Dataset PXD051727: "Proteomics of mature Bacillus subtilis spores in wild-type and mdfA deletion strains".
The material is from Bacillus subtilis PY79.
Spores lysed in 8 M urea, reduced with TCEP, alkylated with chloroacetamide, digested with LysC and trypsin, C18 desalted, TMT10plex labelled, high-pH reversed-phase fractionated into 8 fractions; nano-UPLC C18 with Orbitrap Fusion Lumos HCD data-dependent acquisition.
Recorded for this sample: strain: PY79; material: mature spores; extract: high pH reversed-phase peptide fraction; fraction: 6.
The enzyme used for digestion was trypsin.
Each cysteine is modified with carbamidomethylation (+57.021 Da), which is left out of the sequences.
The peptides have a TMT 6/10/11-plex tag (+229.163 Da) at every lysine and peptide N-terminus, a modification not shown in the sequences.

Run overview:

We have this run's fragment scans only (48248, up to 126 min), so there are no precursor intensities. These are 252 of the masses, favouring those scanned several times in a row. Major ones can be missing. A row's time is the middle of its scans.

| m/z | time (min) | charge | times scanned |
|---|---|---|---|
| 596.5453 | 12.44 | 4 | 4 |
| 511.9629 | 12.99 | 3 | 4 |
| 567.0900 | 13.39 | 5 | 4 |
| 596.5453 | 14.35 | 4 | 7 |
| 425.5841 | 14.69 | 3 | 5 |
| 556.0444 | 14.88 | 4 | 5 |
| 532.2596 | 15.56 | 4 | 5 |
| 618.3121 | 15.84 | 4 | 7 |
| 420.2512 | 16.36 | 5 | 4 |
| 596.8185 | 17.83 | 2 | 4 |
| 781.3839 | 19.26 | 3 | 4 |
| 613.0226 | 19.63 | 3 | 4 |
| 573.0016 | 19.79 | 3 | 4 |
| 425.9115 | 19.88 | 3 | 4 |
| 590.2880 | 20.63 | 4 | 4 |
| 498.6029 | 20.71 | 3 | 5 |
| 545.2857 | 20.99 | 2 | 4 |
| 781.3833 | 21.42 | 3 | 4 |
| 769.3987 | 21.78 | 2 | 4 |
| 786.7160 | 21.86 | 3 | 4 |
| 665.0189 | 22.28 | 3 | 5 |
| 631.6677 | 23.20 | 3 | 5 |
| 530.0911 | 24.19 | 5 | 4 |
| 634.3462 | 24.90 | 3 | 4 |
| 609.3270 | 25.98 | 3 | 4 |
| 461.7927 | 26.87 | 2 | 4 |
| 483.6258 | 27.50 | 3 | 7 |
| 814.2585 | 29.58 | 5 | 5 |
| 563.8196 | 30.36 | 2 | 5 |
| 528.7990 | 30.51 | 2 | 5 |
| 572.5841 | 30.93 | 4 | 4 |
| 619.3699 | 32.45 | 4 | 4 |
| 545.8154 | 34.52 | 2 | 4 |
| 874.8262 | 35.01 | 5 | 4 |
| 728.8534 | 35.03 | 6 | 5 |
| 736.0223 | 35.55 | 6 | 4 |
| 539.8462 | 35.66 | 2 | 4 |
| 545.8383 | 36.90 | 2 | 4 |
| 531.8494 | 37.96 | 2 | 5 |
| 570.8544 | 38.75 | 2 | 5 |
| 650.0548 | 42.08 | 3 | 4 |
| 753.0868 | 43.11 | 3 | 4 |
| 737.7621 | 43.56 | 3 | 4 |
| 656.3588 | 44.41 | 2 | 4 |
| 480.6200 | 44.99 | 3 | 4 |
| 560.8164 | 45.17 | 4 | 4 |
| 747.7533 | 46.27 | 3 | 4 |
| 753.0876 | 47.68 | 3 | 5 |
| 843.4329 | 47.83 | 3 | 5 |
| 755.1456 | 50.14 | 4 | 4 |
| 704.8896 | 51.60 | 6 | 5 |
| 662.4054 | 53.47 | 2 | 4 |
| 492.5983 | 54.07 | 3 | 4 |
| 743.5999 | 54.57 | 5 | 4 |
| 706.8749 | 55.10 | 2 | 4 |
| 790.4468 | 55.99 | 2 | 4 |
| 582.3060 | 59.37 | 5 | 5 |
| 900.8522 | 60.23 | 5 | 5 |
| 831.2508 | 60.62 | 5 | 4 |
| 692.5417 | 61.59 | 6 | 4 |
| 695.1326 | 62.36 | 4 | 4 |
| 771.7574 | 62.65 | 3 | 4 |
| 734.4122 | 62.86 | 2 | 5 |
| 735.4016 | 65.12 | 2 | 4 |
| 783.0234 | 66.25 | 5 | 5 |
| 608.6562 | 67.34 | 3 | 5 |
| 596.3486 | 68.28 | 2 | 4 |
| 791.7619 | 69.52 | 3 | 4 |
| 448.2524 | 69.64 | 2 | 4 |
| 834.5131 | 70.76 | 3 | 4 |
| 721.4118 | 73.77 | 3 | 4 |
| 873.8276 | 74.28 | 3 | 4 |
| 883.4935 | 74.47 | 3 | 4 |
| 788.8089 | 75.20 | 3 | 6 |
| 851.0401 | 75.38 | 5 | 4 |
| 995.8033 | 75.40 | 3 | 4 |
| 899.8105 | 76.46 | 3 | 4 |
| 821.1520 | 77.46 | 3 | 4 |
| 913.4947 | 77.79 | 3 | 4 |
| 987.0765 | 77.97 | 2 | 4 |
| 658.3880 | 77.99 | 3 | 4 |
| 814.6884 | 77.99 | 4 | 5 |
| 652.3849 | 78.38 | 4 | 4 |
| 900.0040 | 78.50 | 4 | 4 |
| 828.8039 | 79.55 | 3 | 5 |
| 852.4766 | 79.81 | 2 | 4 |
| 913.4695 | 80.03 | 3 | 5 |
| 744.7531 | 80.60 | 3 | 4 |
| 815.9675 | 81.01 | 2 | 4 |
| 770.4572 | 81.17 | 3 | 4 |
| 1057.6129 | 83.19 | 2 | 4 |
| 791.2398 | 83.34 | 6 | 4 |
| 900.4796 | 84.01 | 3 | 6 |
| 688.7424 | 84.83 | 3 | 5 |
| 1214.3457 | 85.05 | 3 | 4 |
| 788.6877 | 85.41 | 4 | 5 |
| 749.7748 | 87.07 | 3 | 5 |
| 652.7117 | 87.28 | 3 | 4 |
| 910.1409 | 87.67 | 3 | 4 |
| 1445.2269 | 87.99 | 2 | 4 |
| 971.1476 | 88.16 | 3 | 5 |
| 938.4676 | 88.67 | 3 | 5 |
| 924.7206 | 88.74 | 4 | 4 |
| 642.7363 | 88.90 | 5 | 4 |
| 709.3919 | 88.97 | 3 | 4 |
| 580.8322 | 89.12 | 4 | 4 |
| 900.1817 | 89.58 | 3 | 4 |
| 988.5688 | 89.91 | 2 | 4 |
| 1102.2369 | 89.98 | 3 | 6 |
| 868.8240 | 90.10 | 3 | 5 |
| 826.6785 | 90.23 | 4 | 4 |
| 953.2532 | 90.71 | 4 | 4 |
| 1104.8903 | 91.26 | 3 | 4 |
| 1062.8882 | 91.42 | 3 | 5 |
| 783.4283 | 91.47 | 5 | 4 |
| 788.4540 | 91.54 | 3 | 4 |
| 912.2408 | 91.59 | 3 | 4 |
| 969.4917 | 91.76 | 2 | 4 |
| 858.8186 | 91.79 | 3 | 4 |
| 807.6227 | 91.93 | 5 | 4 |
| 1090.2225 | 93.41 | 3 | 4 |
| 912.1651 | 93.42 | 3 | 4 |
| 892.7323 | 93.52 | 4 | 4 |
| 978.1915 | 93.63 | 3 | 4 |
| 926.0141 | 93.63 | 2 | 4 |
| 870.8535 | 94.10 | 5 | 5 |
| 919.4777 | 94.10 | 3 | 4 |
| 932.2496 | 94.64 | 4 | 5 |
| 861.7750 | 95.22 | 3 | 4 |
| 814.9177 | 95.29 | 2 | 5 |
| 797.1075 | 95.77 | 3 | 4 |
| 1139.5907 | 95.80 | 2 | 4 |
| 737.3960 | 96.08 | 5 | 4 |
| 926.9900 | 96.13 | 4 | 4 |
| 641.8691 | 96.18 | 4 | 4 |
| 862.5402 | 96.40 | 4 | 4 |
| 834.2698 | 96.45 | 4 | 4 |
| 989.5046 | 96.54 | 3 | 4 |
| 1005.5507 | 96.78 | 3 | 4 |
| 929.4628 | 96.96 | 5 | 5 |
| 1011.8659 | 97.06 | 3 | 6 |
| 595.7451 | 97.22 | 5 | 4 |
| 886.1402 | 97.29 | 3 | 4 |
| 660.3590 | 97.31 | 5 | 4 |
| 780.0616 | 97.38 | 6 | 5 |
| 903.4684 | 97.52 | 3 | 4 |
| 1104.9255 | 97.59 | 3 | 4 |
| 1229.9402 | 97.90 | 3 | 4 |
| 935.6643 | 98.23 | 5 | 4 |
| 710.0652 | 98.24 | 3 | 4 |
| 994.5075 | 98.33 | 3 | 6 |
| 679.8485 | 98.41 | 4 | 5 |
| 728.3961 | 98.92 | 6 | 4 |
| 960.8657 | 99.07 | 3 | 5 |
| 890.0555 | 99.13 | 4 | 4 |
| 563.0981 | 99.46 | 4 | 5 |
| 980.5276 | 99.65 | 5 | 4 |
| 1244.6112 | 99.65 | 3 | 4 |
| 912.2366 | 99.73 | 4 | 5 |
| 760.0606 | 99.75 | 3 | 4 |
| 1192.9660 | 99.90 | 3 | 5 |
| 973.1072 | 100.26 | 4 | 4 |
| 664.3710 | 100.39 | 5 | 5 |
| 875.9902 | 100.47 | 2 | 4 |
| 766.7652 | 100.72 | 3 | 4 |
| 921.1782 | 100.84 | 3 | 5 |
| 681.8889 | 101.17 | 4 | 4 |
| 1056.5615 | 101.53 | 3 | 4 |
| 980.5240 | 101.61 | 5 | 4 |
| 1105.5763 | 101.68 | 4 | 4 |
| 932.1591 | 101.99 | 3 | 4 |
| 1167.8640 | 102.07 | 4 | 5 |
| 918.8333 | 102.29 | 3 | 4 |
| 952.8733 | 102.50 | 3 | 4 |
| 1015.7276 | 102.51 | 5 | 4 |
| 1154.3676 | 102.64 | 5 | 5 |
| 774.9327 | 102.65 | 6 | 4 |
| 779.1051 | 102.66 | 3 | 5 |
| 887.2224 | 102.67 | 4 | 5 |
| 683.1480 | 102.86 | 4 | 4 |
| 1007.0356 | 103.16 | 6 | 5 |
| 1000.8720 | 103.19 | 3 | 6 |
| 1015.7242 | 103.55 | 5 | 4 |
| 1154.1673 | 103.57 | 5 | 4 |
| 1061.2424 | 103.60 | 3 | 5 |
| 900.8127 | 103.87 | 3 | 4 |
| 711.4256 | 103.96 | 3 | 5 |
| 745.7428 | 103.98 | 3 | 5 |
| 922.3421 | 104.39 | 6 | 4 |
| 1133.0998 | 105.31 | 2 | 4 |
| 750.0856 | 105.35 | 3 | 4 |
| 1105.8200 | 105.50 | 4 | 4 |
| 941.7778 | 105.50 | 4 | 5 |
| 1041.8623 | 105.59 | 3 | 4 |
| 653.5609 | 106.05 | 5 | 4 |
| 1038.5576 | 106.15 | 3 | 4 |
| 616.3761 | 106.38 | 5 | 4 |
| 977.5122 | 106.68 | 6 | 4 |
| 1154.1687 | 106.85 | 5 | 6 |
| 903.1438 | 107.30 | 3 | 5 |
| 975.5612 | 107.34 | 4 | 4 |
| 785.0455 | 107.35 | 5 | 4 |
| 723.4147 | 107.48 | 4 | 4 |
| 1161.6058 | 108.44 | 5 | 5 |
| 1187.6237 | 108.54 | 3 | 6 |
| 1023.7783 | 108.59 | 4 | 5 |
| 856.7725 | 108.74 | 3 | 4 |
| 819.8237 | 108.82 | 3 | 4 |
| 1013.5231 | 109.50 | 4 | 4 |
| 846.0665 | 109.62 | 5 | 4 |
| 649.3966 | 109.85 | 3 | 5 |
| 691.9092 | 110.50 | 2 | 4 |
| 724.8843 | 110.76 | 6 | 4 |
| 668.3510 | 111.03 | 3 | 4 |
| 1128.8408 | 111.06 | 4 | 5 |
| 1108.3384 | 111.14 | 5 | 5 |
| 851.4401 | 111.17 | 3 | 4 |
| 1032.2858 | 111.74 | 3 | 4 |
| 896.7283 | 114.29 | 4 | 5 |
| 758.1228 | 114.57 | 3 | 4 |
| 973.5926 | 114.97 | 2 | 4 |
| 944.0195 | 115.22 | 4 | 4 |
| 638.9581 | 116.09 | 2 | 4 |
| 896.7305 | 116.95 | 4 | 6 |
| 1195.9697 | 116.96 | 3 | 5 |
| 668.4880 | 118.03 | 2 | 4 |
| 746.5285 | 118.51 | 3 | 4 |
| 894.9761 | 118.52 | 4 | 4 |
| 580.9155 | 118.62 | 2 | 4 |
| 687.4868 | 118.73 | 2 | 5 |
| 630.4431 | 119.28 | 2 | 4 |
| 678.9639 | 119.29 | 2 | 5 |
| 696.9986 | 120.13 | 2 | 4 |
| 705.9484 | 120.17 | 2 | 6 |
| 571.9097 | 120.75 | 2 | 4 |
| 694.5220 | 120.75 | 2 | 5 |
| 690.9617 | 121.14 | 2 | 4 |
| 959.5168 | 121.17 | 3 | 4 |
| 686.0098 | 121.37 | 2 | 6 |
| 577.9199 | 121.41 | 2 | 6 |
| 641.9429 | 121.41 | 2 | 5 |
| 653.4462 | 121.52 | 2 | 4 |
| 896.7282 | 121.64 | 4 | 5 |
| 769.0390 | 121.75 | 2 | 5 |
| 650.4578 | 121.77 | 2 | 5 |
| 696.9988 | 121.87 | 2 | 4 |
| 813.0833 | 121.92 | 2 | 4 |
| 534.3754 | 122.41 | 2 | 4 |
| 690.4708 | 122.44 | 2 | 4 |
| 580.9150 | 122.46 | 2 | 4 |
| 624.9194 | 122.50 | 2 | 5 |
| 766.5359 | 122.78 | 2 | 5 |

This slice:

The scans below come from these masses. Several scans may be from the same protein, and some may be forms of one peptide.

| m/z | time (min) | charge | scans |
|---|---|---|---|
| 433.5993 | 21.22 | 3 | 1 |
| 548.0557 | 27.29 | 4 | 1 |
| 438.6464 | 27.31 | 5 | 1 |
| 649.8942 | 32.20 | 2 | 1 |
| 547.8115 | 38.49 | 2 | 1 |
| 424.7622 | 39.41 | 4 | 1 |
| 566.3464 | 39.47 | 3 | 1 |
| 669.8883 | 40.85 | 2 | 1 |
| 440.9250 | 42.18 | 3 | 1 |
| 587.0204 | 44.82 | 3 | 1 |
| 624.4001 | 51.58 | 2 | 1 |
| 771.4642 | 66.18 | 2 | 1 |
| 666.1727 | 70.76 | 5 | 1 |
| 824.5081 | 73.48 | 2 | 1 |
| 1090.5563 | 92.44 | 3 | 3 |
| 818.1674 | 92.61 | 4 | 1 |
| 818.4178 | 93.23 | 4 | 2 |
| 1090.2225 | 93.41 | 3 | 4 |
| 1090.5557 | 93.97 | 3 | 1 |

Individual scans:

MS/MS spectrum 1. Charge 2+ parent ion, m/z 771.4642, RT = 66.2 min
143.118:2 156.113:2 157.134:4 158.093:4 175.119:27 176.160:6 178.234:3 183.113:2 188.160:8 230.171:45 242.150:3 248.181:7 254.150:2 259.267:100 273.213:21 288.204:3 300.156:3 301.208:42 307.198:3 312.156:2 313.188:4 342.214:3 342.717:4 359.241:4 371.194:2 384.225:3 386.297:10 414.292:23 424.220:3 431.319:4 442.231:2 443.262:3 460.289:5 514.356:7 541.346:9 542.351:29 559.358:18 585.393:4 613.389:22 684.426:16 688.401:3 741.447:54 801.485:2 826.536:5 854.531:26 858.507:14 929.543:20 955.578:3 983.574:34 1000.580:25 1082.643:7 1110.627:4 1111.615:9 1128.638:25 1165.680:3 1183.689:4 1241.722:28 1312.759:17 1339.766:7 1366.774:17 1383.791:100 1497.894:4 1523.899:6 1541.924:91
Best match: ALQAAGLEVTAIR
Assignment confidence: 99%
Other possibilities: none in contention
From: Small ribosomal subunit protein uS11 (rpsK, P04969)
Fragment annotation: {"175.119": "y1", "288.204": "y2", "359.241": "y3", "460.289": "y4", "559.358": "y5", "688.401": "y6", "801.485": "y7", "858.507": "y8", "929.543": "y9", "1000.580": "y10", "1128.638": "y11", "1241.722": "y12", "301.208": "b1", "414.292": "b2", "542.351": "b3", "613.389": "b4", "684.426": "b5", "741.447": "b6", "854.531": "b7", "983.574": "b8", "1082.643": "b9", "1183.689": "b10", "158.093": "y1-17", "342.214": "y3-17", "443.262": "y4-17", "541.346": "y5-18", "1110.627": "y11-18", "1111.615": "y11-17", "1165.680": "b10-18", "273.213": "a1", "386.297": "a2", "514.356": "a3", "585.393": "a4", "826.536": "a7", "955.578": "a8", "1541.924": "precursor", "242.150": "int LQ", "300.156": "int GLE", "313.188": "int LQA", "371.194": "int AGLE", "384.225": "int LQAA", "230.171": "tag ion"}

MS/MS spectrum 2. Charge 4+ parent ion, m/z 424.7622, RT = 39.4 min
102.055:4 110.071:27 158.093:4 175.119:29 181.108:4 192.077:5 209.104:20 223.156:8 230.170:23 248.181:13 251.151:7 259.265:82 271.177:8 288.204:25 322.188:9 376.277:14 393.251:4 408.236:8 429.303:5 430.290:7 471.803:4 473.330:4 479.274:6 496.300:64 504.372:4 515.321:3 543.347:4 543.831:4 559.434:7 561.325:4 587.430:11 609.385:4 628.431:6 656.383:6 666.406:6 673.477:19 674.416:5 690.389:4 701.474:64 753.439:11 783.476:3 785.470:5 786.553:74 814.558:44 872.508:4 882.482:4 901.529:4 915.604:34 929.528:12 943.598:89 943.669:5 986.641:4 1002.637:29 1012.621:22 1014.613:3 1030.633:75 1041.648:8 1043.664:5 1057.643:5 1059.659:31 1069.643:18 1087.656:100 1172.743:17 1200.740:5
Best match: KNIESGIAHIR
Assignment confidence: 99%
Other possibilities: none in contention
From: Small ribosomal subunit protein uS11 (rpsK, P04969)
Fragment annotation: {"175.119": "y1", "288.204": "y2", "496.300": "y4", "609.385": "y5", "666.406": "y6", "753.439": "y7", "882.482": "y8", "587.430": "b1", "701.474": "b2", "814.558": "b3", "943.598": "b4", "1030.633": "b5", "1087.656": "b6", "1200.740": "b7", "158.093": "y1-17", "271.177": "y2-17", "408.236": "y3-17", "479.274": "y4-17", "1012.621": "b5-18", "1069.643": "b6-18", "559.434": "a1", "673.477": "a2", "915.604": "a4", "1002.637": "a5", "1059.659": "a6", "1172.743": "a7", "181.108": "int AH-28", "209.104": "int AH", "223.156": "int HI-28", "251.151": "int HI", "322.188": "int IAH", "102.055": "immonium E", "110.071": "immonium H", "230.170": "tag ion"}

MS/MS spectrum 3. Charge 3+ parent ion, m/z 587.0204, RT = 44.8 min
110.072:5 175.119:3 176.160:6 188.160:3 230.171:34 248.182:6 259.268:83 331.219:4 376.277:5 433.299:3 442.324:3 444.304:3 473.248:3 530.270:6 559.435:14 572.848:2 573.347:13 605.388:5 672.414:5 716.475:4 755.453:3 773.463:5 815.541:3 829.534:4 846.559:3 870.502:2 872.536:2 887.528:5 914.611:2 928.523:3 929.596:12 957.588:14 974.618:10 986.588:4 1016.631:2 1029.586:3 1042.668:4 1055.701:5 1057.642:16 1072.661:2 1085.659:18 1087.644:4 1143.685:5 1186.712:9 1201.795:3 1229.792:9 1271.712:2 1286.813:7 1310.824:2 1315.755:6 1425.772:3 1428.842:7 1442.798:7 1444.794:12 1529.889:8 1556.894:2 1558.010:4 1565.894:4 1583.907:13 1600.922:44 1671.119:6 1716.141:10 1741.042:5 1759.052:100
Best match: TLEVTVKGPGSGR
Assignment confidence: 99%
Other possibilities: none in contention
From: Small ribosomal subunit protein uS11 (rpsK, P04969)
Fragment annotation: {"175.119": "y1", "473.248": "y5", "530.270": "y6", "887.528": "y7", "1087.644": "y9", "1186.712": "y10", "1315.755": "y11", "1428.842": "y12", "331.219": "b1", "444.304": "b2", "573.347": "b3", "672.414": "b4", "773.463": "b5", "872.536": "b6", "1229.792": "b7", "1286.813": "b8", "870.502": "y7-17", "755.453": "b5-18", "1201.795": "a7", "1759.052": "precursor", "230.171": "tag ion"}

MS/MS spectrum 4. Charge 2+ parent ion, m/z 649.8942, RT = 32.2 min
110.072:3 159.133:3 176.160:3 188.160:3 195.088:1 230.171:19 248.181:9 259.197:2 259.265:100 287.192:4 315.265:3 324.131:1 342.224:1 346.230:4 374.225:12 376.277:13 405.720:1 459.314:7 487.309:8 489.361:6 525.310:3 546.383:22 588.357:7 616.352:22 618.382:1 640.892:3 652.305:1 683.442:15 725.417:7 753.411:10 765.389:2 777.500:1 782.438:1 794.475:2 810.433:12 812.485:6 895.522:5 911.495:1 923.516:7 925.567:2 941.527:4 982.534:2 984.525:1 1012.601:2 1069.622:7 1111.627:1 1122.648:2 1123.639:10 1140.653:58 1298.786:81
Best match: GSIEHGLK
Assignment confidence: 99%
Other possibilities: none in contention
From: Small ribosomal subunit protein uS11 (rpsK, P04969)
Fragment annotation: {"376.277": "y1", "489.361": "y2", "546.383": "y3", "683.442": "y4", "342.224": "y4^2+", "812.485": "y5", "925.567": "y6", "1012.601": "y7", "287.192": "b1", "374.225": "b2", "487.309": "b3", "616.352": "b4", "753.411": "b5", "810.433": "b6", "405.720": "b6^2+", "923.516": "b7", "794.475": "y5-18", "259.197": "a1", "346.230": "a2", "459.314": "a3", "588.357": "a4", "725.417": "a5", "782.438": "a6", "895.522": "a7", "640.892": "precursor-18^2+", "1298.786": "precursor", "324.131": "int EHG", "110.072": "immonium H", "230.171": "tag ion"}

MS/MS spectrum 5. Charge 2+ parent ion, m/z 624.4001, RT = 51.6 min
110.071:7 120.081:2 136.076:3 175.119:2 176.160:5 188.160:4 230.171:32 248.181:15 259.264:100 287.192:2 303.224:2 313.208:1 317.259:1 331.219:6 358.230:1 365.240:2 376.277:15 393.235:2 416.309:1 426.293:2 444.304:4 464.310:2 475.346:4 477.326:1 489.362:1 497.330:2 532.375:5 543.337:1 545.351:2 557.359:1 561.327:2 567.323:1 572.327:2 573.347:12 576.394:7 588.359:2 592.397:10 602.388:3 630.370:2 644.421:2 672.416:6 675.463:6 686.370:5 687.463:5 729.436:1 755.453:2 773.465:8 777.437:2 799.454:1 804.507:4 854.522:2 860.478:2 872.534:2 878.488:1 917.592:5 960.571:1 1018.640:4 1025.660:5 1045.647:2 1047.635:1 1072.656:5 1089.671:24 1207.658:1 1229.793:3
Against scan 3, the neutral mass is about 511.25 Da lighter. Recurring here: that scan's b1, b2, b3, b4, b5 and b6. Shifted by that mass: that scan's y7 to 376.277 (y1 here), y9 to 576.394 (y3 here), y10 to 675.463 (y4 here), y11 to 804.507 (y5 here), y12 to 917.592 (y6 here).
Best match: TLEVTVK
Assignment confidence: 95%
Other possibilities: none in contention
From: Small ribosomal subunit protein uS11 (rpsK, P04969)
Fragment annotation: {"376.277": "y1", "475.346": "y2", "576.394": "y3", "675.463": "y4", "804.507": "y5", "917.592": "y6", "331.219": "b1", "444.304": "b2", "573.347": "b3", "672.416": "b4", "773.465": "b5", "872.534": "b6", "426.293": "b2-18", "755.453": "b5-18", "854.522": "b6-18", "303.224": "a1", "416.309": "a2", "545.351": "a3", "644.421": "a4", "230.171": "tag ion"}

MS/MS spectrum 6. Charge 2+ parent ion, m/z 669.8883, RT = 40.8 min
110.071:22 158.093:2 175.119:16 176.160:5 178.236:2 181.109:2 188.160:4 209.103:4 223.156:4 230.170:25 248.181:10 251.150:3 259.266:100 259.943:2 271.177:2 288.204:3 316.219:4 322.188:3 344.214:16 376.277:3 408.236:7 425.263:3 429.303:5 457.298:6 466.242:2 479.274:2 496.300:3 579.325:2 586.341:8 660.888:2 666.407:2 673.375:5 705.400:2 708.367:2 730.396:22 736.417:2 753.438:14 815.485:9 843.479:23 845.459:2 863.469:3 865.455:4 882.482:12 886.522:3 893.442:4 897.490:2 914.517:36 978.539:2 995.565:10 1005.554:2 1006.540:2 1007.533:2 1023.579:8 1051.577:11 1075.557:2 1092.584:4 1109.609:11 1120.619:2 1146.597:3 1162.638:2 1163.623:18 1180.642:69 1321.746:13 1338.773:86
Relative to scan 2, this peptide measures about 357.26 Da lighter. Recurring here: that scan's y1, y2, y4, y6, y7 and y8. Moved by the same mass: that scan's b2 to 344.214 (b1 here), b3 to 457.298 (b2 here), b4 to 586.341 (b3 here), b5 to 673.375 (b4 here), b6 to 730.396 (b5 here).
Best match: NIESGIAHIR
Assignment confidence: 99%
Other possibilities: none in contention
From: Small ribosomal subunit protein uS11 (rpsK, P04969)
Fragment annotation: {"175.119": "y1", "288.204": "y2", "425.263": "y3", "496.300": "y4", "666.407": "y6", "753.438": "y7", "882.482": "y8", "995.565": "y9", "344.214": "b1", "457.298": "b2", "586.341": "b3", "673.375": "b4", "730.396": "b5", "843.479": "b6", "914.517": "b7", "1051.577": "b8", "158.093": "y1-17", "271.177": "y2-17", "408.236": "y3-17", "479.274": "y4-17", "736.417": "y7-17", "865.455": "y8-17", "978.539": "y9-17", "897.490": "b7-17", "316.219": "a1", "429.303": "a2", "815.485": "a6", "886.522": "a7", "1023.579": "a8", "660.888": "precursor-18^2+", "1338.773": "precursor", "322.188": "int IAH", "110.071": "immonium H", "230.170": "tag ion"}

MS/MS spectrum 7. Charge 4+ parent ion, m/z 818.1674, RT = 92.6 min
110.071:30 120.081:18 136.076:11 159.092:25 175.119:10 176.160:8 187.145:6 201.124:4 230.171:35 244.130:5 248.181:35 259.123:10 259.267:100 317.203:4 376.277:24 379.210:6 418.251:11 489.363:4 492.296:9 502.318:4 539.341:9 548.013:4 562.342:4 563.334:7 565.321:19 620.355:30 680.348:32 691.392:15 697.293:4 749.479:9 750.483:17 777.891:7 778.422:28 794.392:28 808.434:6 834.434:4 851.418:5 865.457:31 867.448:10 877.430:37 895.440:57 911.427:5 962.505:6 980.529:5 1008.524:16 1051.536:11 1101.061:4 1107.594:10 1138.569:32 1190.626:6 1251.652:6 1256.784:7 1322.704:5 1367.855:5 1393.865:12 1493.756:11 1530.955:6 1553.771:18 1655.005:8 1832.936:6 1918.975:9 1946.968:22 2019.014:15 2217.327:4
Best match: STFN[Deamidated]NTIVTITDTHGNAISWSSAGALGFR picked at isotope +1
Assignment confidence: 90%
Other possibilities: none in contention
From: Small ribosomal subunit protein uS11 (rpsK, P04969)
Fragment annotation: {"175.119": "y1", "379.210": "y3", "492.296": "y4", "563.334": "y5", "620.355": "y6", "691.392": "y7", "778.422": "y8", "865.457": "y9", "1051.536": "y10", "1138.569": "y11", "1251.652": "y12", "1493.756": "y15", "317.203": "b1", "418.251": "b2", "565.321": "b3", "680.348": "b4", "794.392": "b5", "895.440": "b6", "1008.524": "b7", "1107.594": "b8", "1832.936": "b15", "1946.968": "b16", "877.430": "b6-18", "1190.626": "b9-18", "1101.061": "b19-17^2+", "867.448": "a6", "980.529": "a7", "1918.975": "a16", "201.124": "int VT", "110.071": "immonium H", "120.081": "immonium F", "159.092": "immonium W", "230.171": "tag ion"}

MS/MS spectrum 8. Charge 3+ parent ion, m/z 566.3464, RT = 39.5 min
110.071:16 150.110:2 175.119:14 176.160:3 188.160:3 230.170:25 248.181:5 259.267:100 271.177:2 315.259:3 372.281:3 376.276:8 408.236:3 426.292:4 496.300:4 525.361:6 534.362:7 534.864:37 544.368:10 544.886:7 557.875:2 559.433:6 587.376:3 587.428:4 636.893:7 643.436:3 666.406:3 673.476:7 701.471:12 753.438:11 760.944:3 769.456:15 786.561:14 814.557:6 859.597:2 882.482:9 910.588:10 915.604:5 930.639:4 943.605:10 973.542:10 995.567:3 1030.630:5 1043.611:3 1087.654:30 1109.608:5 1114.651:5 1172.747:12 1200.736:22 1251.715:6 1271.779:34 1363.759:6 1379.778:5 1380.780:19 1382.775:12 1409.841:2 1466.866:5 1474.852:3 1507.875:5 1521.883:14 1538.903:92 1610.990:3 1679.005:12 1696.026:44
Best match: KNIESGIAHIR picked at isotope +1
Assignment confidence: 99%
Other possibilities: none in contention
From: Small ribosomal subunit protein uS11 (rpsK, P04969)
Fragment annotation: {"175.119": "y1", "496.300": "y4", "666.406": "y6", "753.438": "y7", "882.482": "y8", "995.567": "y9", "1109.608": "y10", "587.428": "b1", "701.471": "b2", "814.557": "b3", "943.605": "b4", "1030.630": "b5", "1087.654": "b6", "1200.736": "b7", "1271.779": "b8", "271.177": "y2-17", "408.236": "y3-17", "559.433": "a1", "673.476": "a2", "786.561": "a3", "915.604": "a4", "1172.747": "a7", "1696.026": "precursor", "110.071": "immonium H", "230.170": "tag ion"}

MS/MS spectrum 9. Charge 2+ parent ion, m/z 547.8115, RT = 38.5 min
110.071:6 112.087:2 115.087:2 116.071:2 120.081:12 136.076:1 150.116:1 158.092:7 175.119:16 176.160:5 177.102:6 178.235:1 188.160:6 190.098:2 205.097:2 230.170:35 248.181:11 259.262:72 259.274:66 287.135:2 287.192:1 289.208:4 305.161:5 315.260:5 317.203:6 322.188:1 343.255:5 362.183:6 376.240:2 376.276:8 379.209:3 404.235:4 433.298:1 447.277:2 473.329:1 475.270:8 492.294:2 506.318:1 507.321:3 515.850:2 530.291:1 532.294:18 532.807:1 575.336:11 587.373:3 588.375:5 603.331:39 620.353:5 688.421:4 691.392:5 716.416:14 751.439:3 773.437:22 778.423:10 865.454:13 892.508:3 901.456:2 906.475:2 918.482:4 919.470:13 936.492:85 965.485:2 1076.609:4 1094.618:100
Best match: SSAGALGFR
Assignment confidence: 99%
Other possibilities: none in contention
From: Small ribosomal subunit protein uS11 (rpsK, P04969)
Fragment annotation: {"175.119": "y1", "322.188": "y2", "379.209": "y3", "492.294": "y4", "620.353": "y6", "691.392": "y7", "778.423": "y8", "317.203": "b1", "404.235": "b2", "475.270": "b3", "532.294": "b4", "603.331": "b5", "716.416": "b6", "773.437": "b7", "158.092": "y1-17", "305.161": "y2-17", "362.183": "y3-17", "289.208": "a1", "376.240": "a2", "447.277": "a3", "575.336": "a5", "688.421": "a6", "1094.618": "precursor", "287.135": "int SAGA", "112.087": "immonium R-17", "120.081": "immonium F", "230.170": "tag ion"}

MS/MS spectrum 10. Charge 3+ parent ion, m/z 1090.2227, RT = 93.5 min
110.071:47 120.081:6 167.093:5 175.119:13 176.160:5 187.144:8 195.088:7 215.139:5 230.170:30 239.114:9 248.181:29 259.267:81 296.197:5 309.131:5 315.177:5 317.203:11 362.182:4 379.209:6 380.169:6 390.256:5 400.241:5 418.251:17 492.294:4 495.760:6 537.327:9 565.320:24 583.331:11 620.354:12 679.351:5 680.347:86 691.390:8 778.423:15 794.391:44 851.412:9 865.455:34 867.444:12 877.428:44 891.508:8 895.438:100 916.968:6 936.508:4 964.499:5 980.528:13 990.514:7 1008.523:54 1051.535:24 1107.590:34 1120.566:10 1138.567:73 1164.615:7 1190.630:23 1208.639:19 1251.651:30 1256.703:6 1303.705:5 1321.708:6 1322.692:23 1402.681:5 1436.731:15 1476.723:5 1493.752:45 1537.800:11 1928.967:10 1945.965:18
Relative to scan 9, this peptide measures about 2174.04 Da heavier. Recurring here: scan 9's b1, y1, y3, y4, y6, y7 and y8.
Best match: STFN[Deamidated]NTIVTITDTHGNAISWSSAGALGFR
Assignment confidence: 95%
Other possibilities: none in contention
From: Small ribosomal subunit protein uS11 (rpsK, P04969)
Fragment annotation: {"175.119": "y1", "379.209": "y3", "492.294": "y4", "620.354": "y6", "691.390": "y7", "778.423": "y8", "865.455": "y9", "1051.535": "y10", "1138.567": "y11", "1251.651": "y12", "1322.692": "y13", "1436.731": "y14", "1493.752": "y15", "1476.723": "y28^2+", "317.203": "b1", "418.251": "b2", "565.320": "b3", "680.347": "b4", "794.391": "b5", "895.438": "b6", "1008.523": "b7", "1107.590": "b8", "1208.639": "b9", "1537.800": "b12", "916.968": "b15^2+", "362.182": "y3-17", "1120.566": "y11-18", "400.241": "b2-18", "877.428": "b6-18", "990.514": "b7-18", "1190.630": "b9-18", "1303.705": "b10-18", "1928.967": "b16-18", "390.256": "a2", "537.327": "a3", "867.444": "a6", "980.528": "a7", "167.093": "int HG-28", "187.144": "int TI-28", "195.088": "int HG", "215.139": "int TI", "239.114": "int TH", "309.131": "int HGN", "380.169": "int HGNA", "110.071": "immonium H", "120.081": "immonium F", "230.170": "tag ion"}

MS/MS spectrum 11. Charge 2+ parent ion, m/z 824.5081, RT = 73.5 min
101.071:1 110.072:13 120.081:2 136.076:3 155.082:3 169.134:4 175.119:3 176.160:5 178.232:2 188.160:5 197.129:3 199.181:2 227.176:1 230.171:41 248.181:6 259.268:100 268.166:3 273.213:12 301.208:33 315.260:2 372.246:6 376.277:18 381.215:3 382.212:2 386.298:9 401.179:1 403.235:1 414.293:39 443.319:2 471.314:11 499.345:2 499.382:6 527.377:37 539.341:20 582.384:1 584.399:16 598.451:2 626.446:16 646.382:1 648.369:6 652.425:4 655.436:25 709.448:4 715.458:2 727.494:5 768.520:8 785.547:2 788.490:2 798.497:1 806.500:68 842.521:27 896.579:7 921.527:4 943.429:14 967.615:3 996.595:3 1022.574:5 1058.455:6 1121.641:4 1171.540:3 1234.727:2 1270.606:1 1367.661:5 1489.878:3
Best match: ALLVTDPGIYK
Assignment confidence: 99%
Other possibilities: none in contention
From: Choline dehydrogenase (gbsB, P71017)
Fragment annotation: {"376.277": "y1", "539.341": "y2", "652.425": "y3", "709.448": "y4", "806.500": "y5", "921.527": "y6", "1022.574": "y7", "1121.641": "y8", "1234.727": "y9", "301.208": "b1", "414.293": "b2", "527.377": "b3", "626.446": "b4", "727.494": "b5", "842.521": "b6", "996.595": "b8", "273.213": "a1", "386.298": "a2", "499.382": "a3", "598.451": "a4", "155.082": "int PG", "199.181": "int LL-28", "227.176": "int LL", "268.166": "int PGI", "136.076": "immonium Y", "230.171": "tag ion"}

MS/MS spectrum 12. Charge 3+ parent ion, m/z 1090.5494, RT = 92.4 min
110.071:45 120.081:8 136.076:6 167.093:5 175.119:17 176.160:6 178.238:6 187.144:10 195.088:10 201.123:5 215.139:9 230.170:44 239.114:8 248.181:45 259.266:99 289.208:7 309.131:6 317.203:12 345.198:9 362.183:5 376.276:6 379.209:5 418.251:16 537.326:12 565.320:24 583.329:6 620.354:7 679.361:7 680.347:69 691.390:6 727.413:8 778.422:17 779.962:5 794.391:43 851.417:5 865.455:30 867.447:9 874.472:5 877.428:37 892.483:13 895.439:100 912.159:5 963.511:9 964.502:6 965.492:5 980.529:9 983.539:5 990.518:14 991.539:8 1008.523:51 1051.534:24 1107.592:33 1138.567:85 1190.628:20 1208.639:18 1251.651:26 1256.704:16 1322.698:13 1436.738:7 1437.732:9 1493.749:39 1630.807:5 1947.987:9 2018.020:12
Best match: STFN[Deamidated]NTIVTITDTHGNAISWSSAGALGFR picked at isotope +1
Assignment confidence: 90%
Other possibilities: none in contention
From: Small ribosomal subunit protein uS11 (rpsK, P04969)
Fragment annotation: {"175.119": "y1", "379.209": "y3", "620.354": "y6", "691.390": "y7", "778.422": "y8", "865.455": "y9", "1051.534": "y10", "1138.567": "y11", "1251.651": "y12", "1322.698": "y13", "1436.738": "y14", "1493.749": "y15", "1630.807": "y16", "317.203": "b1", "418.251": "b2", "565.320": "b3", "680.347": "b4", "794.391": "b5", "895.439": "b6", "1008.523": "b7", "1107.592": "b8", "1208.639": "b9", "2018.020": "b17", "362.183": "y3-17", "877.428": "b6-18", "990.518": "b7-18", "1190.628": "b9-18", "289.208": "a1", "537.326": "a3", "867.447": "a6", "980.529": "a7", "167.093": "int HG-28", "187.144": "int TI-28", "195.088": "int HG", "201.123": "int VT", "215.139": "int TI", "239.114": "int TH", "309.131": "int HGN", "110.071": "immonium H", "120.081": "immonium F", "230.170": "tag ion", "1437.732": "y14 isotope"}

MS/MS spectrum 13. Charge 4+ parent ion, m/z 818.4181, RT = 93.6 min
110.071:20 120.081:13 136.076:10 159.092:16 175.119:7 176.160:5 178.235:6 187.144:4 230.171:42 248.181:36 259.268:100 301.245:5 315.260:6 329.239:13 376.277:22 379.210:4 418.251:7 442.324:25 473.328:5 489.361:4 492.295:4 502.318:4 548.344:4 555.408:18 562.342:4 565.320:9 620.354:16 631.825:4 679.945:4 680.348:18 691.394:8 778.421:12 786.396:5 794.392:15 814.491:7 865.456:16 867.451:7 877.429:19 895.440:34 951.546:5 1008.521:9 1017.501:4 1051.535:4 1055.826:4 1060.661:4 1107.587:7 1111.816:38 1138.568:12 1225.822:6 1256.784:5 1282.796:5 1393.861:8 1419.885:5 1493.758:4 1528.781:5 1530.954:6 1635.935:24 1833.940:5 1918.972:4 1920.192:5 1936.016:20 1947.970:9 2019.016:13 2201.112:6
Best match: STFN[Deamidated]NTIVTITDTHGNAISWSSAGALGFR picked at isotope +2
Assignment confidence: 90%
Other possibilities: none in contention
From: Small ribosomal subunit protein uS11 (rpsK, P04969)
Fragment annotation: {"175.119": "y1", "379.210": "y3", "492.295": "y4", "620.354": "y6", "691.394": "y7", "778.421": "y8", "865.456": "y9", "1051.535": "y10", "1138.568": "y11", "1493.758": "y15", "418.251": "b2", "565.320": "b3", "680.348": "b4", "794.392": "b5", "895.440": "b6", "1008.521": "b7", "1107.587": "b8", "877.429": "b6-18", "2201.112": "b19-17", "110.071": "immonium H", "120.081": "immonium F", "159.092": "immonium W", "230.171": "tag ion"}

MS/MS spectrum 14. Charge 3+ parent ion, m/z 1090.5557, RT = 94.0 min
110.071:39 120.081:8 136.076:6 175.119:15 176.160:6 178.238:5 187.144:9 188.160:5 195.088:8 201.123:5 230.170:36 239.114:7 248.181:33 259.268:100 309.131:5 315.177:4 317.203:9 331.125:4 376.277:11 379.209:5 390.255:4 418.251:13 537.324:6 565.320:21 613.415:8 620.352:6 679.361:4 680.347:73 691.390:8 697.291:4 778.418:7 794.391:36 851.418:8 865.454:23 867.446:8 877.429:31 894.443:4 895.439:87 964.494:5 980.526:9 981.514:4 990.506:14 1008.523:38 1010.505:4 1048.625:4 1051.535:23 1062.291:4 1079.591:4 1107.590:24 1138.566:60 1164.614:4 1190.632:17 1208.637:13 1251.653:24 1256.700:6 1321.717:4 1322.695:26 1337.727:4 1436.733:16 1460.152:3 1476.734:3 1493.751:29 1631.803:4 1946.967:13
Best match: STFN[Deamidated]NTIVTITDTHGNAISWSSAGALGFR picked at isotope +1
Assignment confidence: 90%
Other possibilities: none in contention
From: Small ribosomal subunit protein uS11 (rpsK, P04969)
Fragment annotation: {"175.119": "y1", "379.209": "y3", "620.352": "y6", "691.390": "y7", "778.418": "y8", "865.454": "y9", "1051.535": "y10", "1138.566": "y11", "1251.653": "y12", "1322.695": "y13", "1436.733": "y14", "1493.751": "y15", "1476.734": "y28^2+", "317.203": "b1", "418.251": "b2", "565.320": "b3", "680.347": "b4", "794.391": "b5", "895.439": "b6", "1008.523": "b7", "1107.590": "b8", "1208.637": "b9", "1321.717": "b10", "1946.967": "b16", "877.429": "b6-18", "990.506": "b7-18", "1190.632": "b9-18", "390.255": "a2", "537.324": "a3", "867.446": "a6", "980.526": "a7", "1079.591": "a8", "195.088": "int HG", "201.123": "int VT", "239.114": "int TH", "309.131": "int HGN", "331.125": "int N[Deamidated]NT", "110.071": "immonium H", "120.081": "immonium F", "230.170": "tag ion"}

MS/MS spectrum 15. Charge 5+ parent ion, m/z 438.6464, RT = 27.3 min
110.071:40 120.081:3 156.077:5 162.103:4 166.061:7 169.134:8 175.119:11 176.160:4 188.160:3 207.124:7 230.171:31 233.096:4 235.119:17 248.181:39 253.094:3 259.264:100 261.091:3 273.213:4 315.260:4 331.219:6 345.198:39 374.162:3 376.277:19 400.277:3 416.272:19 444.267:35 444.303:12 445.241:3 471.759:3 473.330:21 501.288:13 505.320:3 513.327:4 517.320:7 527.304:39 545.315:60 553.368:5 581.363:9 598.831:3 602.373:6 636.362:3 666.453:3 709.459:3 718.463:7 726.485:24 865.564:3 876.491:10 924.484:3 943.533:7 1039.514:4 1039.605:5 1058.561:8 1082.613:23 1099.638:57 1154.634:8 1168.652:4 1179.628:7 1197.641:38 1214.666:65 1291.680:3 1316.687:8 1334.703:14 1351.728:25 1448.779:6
Best match: DVTPVPHN[Deamidated]GCRPPKR
Assignment confidence: 99%
Other possibilities: none in contention
From: Small ribosomal subunit protein uS11 (rpsK, P04969)
Fragment annotation: {"175.119": "y1", "726.485": "y4", "1099.638": "y7", "1214.666": "y8", "1351.728": "y9", "1448.779": "y10", "345.198": "b1", "444.267": "b2", "545.315": "b3", "709.459": "y4-17", "865.564": "y5-17", "1082.613": "y7-17", "1197.641": "y8-17", "1334.703": "y9-17", "527.304": "b3-18", "416.272": "a2", "517.320": "a3", "207.124": "int PH-28", "235.119": "int PH", "253.094": "int HN[Deamidated]", "374.162": "int GCR", "110.071": "immonium H", "230.171": "tag ion"}

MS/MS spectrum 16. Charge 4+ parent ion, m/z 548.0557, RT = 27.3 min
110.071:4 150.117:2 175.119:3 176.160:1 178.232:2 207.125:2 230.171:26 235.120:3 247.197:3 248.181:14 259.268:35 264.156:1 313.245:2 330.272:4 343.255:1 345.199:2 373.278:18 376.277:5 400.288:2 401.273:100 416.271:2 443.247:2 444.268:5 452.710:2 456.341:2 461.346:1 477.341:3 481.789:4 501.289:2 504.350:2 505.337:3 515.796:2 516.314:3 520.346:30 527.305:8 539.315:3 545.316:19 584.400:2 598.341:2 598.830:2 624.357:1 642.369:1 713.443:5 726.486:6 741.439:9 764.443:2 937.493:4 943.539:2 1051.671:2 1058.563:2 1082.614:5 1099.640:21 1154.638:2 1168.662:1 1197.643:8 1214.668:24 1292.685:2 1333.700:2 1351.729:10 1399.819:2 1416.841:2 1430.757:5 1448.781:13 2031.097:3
The same neutral mass as scan 15, at another charge and at about the same time. Shared peaks include scan 15's b2, b3, y1, y4, y7, y8, y9 and y10.
Best match: DVTPVPHN[Deamidated]GCRPPKR
Assignment confidence: 99%
Other possibilities: none in contention
From: Small ribosomal subunit protein uS11 (rpsK, P04969)
Fragment annotation: {"175.119": "y1", "726.486": "y4", "1099.640": "y7", "1214.668": "y8", "1351.729": "y9", "1448.781": "y10", "345.199": "b1", "444.268": "b2", "545.316": "b3", "642.369": "b4", "741.439": "b5", "1082.614": "y7-17", "1197.643": "y8-17", "527.305": "b3-18", "624.357": "b4-18", "416.271": "a2", "713.443": "a5", "110.071": "immonium H", "230.171": "tag ion"}

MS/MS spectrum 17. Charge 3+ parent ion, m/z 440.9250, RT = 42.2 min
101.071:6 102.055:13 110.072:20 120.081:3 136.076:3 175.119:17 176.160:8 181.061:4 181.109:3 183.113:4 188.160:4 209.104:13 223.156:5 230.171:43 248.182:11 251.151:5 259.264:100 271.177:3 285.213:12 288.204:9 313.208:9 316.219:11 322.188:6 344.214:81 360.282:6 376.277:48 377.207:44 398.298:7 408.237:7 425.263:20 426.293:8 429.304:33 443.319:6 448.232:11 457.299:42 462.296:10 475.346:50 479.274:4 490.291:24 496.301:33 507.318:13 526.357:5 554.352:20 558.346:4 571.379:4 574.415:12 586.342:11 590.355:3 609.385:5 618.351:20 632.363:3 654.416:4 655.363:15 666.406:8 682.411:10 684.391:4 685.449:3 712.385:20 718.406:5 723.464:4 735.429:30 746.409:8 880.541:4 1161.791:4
Compared with scan 6, the neutral mass is about 18.01 Da lighter. Recurring here: scan 6's b1, b2, b3, y1, y2, y3, y4 and y6. Shifted by that mass: that scan's b4 to 655.363, b5 to 712.385, y7 to 735.429.
Best match: NIES[Dehydrated]GIAHIR
Assignment confidence: 90%
Other possibilities: none in contention
From: Small ribosomal subunit protein uS11 (rpsK, P04969)
Fragment annotation: {"175.119": "y1", "288.204": "y2", "425.263": "y3", "496.301": "y4", "609.385": "y5", "666.406": "y6", "735.429": "y7", "344.214": "b1", "457.299": "b2", "586.342": "b3", "655.363": "b4", "712.385": "b5", "271.177": "y2-17", "408.237": "y3-17", "479.274": "y4-17", "718.406": "y7-17", "316.219": "a1", "429.304": "a2", "558.346": "a3", "684.391": "a5", "322.188": "int IAH", "102.055": "immonium E", "110.072": "immonium H", "230.171": "tag ion"}

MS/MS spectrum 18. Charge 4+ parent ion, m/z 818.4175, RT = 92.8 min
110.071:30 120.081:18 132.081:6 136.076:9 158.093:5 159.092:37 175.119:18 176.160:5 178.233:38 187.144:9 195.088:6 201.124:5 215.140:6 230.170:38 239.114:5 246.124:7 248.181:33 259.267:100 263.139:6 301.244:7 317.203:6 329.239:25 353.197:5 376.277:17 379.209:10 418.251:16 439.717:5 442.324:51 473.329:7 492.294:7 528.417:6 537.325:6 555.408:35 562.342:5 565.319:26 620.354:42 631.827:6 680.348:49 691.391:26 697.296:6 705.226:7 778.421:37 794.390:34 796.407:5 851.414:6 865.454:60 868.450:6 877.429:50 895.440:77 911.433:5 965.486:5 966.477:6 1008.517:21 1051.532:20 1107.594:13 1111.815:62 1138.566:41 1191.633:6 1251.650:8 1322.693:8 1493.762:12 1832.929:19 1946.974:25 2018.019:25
Best match: STFN[Deamidated]NTIVTITDTHGNAISWSSAGALGFR picked at isotope +2
Assignment confidence: 90%
Other possibilities: none in contention
From: Small ribosomal subunit protein uS11 (rpsK, P04969)
Fragment annotation: {"175.119": "y1", "379.209": "y3", "492.294": "y4", "620.354": "y6", "691.391": "y7", "778.421": "y8", "865.454": "y9", "1051.532": "y10", "1138.566": "y11", "1251.650": "y12", "1322.693": "y13", "1493.762": "y15", "317.203": "b1", "418.251": "b2", "565.319": "b3", "680.348": "b4", "794.390": "b5", "895.440": "b6", "1008.517": "b7", "1107.594": "b8", "1832.929": "b15", "1946.974": "b16", "2018.019": "b17", "158.093": "y1-17", "877.429": "b6-18", "537.325": "a3", "187.144": "int TI-28", "195.088": "int HG", "201.124": "int VT", "215.140": "int TI", "239.114": "int TH", "110.071": "immonium H", "120.081": "immonium F", "159.092": "immonium W", "230.170": "tag ion"}

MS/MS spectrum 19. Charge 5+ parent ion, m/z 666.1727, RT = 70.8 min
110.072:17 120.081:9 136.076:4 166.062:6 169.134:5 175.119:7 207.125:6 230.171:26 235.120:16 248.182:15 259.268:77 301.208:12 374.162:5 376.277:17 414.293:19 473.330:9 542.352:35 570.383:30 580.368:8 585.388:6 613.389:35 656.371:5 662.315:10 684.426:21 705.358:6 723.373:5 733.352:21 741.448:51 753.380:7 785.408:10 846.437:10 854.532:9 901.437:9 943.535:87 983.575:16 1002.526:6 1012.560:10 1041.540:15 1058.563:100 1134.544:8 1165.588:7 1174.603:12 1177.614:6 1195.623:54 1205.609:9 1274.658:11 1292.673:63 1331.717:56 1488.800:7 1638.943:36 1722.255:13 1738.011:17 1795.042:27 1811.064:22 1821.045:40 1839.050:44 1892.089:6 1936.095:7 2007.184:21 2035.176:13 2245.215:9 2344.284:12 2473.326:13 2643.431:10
Relative to scan 1, this peptide measures about 1784.91 Da heavier. Recurring here: that scan's b1, b2, b3, b4, b5, b6, b7 and b8. Shifted by that mass: that scan's y4 to 2245.215 (y18 here), y5 to 2344.284 (y19 here), y6 to 2473.326 (y20 here), y8 to 2643.431 (y22 here).
Best match: ALQAAGLEVTAIRDVTPVPHN[Deamidated]GCRPPK
Assignment confidence: 99%
Other possibilities: none in contention
From: Small ribosomal subunit protein uS11 (rpsK, P04969)
Fragment annotation: {"376.277": "y1", "473.330": "y2", "570.383": "y3", "943.535": "y6", "1058.563": "y7", "1195.623": "y8", "1292.673": "y9", "1488.800": "y11", "2245.215": "y18", "2344.284": "y19", "2473.326": "y20", "2643.431": "y22", "301.208": "b1", "414.293": "b2", "542.352": "b3", "613.389": "b4", "684.426": "b5", "741.448": "b6", "854.532": "b7", "983.575": "b8", "1638.943": "b14", "1738.011": "b15", "1839.050": "b16", "2035.176": "b18", "1041.540": "y7-17", "1821.045": "b16-18", "1811.064": "a16", "2007.184": "a18", "207.125": "int PH-28", "235.120": "int PH", "374.162": "int GCR", "110.072": "immonium H", "230.171": "tag ion"}

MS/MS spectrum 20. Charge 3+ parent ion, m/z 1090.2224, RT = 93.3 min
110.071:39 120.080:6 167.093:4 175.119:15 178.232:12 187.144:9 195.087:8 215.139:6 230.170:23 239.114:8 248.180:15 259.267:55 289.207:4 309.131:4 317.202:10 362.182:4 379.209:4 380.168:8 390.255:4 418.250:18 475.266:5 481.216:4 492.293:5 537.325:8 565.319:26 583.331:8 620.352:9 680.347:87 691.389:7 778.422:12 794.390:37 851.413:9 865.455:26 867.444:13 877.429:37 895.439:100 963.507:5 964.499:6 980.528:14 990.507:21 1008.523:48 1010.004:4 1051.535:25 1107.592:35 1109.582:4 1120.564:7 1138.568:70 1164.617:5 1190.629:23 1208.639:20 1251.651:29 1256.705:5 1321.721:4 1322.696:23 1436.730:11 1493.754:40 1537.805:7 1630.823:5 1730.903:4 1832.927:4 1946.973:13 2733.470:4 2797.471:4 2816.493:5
Same precursor as scan 10 and at about the same time. Recurring here: scan 10's y8, y9, y10, y11, y12, y13, y14 and y15.
Best match: STFN[Deamidated]NTIVTITDTHGNAISWSSAGALGFR
Assignment confidence: 98%
Other possibilities: none in contention
From: Small ribosomal subunit protein uS11 (rpsK, P04969)
Fragment annotation: {"175.119": "y1", "379.209": "y3", "492.293": "y4", "620.352": "y6", "691.389": "y7", "778.422": "y8", "865.455": "y9", "1051.535": "y10", "1138.568": "y11", "1251.651": "y12", "1322.696": "y13", "1436.730": "y14", "1493.754": "y15", "1630.823": "y16", "317.202": "b1", "418.250": "b2", "565.319": "b3", "680.347": "b4", "794.390": "b5", "895.439": "b6", "1008.523": "b7", "1107.592": "b8", "1208.639": "b9", "1321.721": "b10", "1537.805": "b12", "1832.927": "b15", "1946.973": "b16", "362.182": "y3-17", "475.266": "y4-17", "1120.564": "y11-18", "877.429": "b6-18", "990.507": "b7-18", "1190.629": "b9-18", "289.207": "a1", "390.255": "a2", "537.325": "a3", "867.444": "a6", "980.528": "a7", "167.093": "int HG-28", "187.144": "int TI-28", "195.087": "int HG", "215.139": "int TI", "239.114": "int TH", "309.131": "int HGN", "380.168": "int HGNA", "110.071": "immonium H", "120.080": "immonium F", "230.170": "tag ion"}

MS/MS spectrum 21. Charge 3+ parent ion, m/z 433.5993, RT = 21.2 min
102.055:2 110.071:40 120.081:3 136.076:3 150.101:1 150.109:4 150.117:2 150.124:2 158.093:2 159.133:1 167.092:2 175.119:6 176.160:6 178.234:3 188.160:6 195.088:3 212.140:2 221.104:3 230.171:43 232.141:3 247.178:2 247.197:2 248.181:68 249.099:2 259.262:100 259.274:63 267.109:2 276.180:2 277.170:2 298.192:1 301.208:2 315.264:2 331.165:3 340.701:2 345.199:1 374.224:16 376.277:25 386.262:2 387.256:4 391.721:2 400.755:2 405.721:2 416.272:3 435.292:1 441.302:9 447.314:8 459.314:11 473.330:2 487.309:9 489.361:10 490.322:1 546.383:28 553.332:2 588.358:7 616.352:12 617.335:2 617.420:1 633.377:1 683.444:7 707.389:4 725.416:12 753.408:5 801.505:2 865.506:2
Same neutral mass as scan 4, at another charge, but 11 min earlier. Shared peaks include that scan's b3, b4, b5, b6^2+, y1, y2, y3 and y4.
Best match: GSIEHGLK
Assignment confidence: 99%
Other possibilities: none in contention
From: Small ribosomal subunit protein uS11 (rpsK, P04969)
Fragment annotation: {"376.277": "y1", "489.361": "y2", "546.383": "y3", "683.444": "y4", "374.224": "b2", "487.309": "b3", "616.352": "b4", "753.408": "b5", "405.721": "b6^2+", "459.314": "a3", "588.358": "a4", "725.416": "a5", "102.055": "immonium E", "110.071": "immonium H", "230.171": "tag ion"}

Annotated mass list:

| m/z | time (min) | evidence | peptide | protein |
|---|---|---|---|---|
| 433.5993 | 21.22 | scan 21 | GSIEHGLK | rpsK |
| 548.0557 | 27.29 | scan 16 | DVTPVPHN[Deamidated]GCRPPKR | rpsK |
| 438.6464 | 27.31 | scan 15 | DVTPVPHN[Deamidated]GCRPPKR | rpsK |
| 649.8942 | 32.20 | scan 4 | GSIEHGLK | rpsK |
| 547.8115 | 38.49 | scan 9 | SSAGALGFR | rpsK |
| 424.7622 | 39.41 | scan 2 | KNIESGIAHIR | rpsK |
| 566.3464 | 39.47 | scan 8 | KNIESGIAHIR picked at isotope +1 | rpsK |
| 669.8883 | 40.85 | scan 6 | NIESGIAHIR | rpsK |
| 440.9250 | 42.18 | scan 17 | NIES[Dehydrated]GIAHIR | rpsK |
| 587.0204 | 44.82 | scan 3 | TLEVTVKGPGSGR | rpsK |
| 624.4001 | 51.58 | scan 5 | TLEVTVK | rpsK |
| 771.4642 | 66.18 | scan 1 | ALQAAGLEVTAIR | rpsK |
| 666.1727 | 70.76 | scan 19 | ALQAAGLEVTAIRDVTPVPHN[Deamidated]GCRPPK | rpsK |
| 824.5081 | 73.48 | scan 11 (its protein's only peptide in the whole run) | ALLVTDPGIYK | gbsB (rests on one peptide) |
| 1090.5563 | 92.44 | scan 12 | STFN[Deamidated]NTIVTITDTHGNAISWSSAGALGFR picked at isotope +1 | rpsK |
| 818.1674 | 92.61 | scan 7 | STFN[Deamidated]NTIVTITDTHGNAISWSSAGALGFR picked at isotope +1 | rpsK |
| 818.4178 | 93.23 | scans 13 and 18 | STFN[Deamidated]NTIVTITDTHGNAISWSSAGALGFR picked at isotope +2 | rpsK |
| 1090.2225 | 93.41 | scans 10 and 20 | STFN[Deamidated]NTIVTITDTHGNAISWSSAGALGFR | rpsK |
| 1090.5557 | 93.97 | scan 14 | STFN[Deamidated]NTIVTITDTHGNAISWSSAGALGFR picked at isotope +1 | rpsK |

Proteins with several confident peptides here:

- Scans 1, 2, 3, 4, 5, 6, 7, 8, 9, 10, 12, 13, 14, 15, 16, 17, 18, 19, 20 and 21: 10 peptides of Small ribosomal subunit protein uS11 (rpsK, P04969). These scans cover residues 16-55, 75-95 and 101-128 of its 131 residues.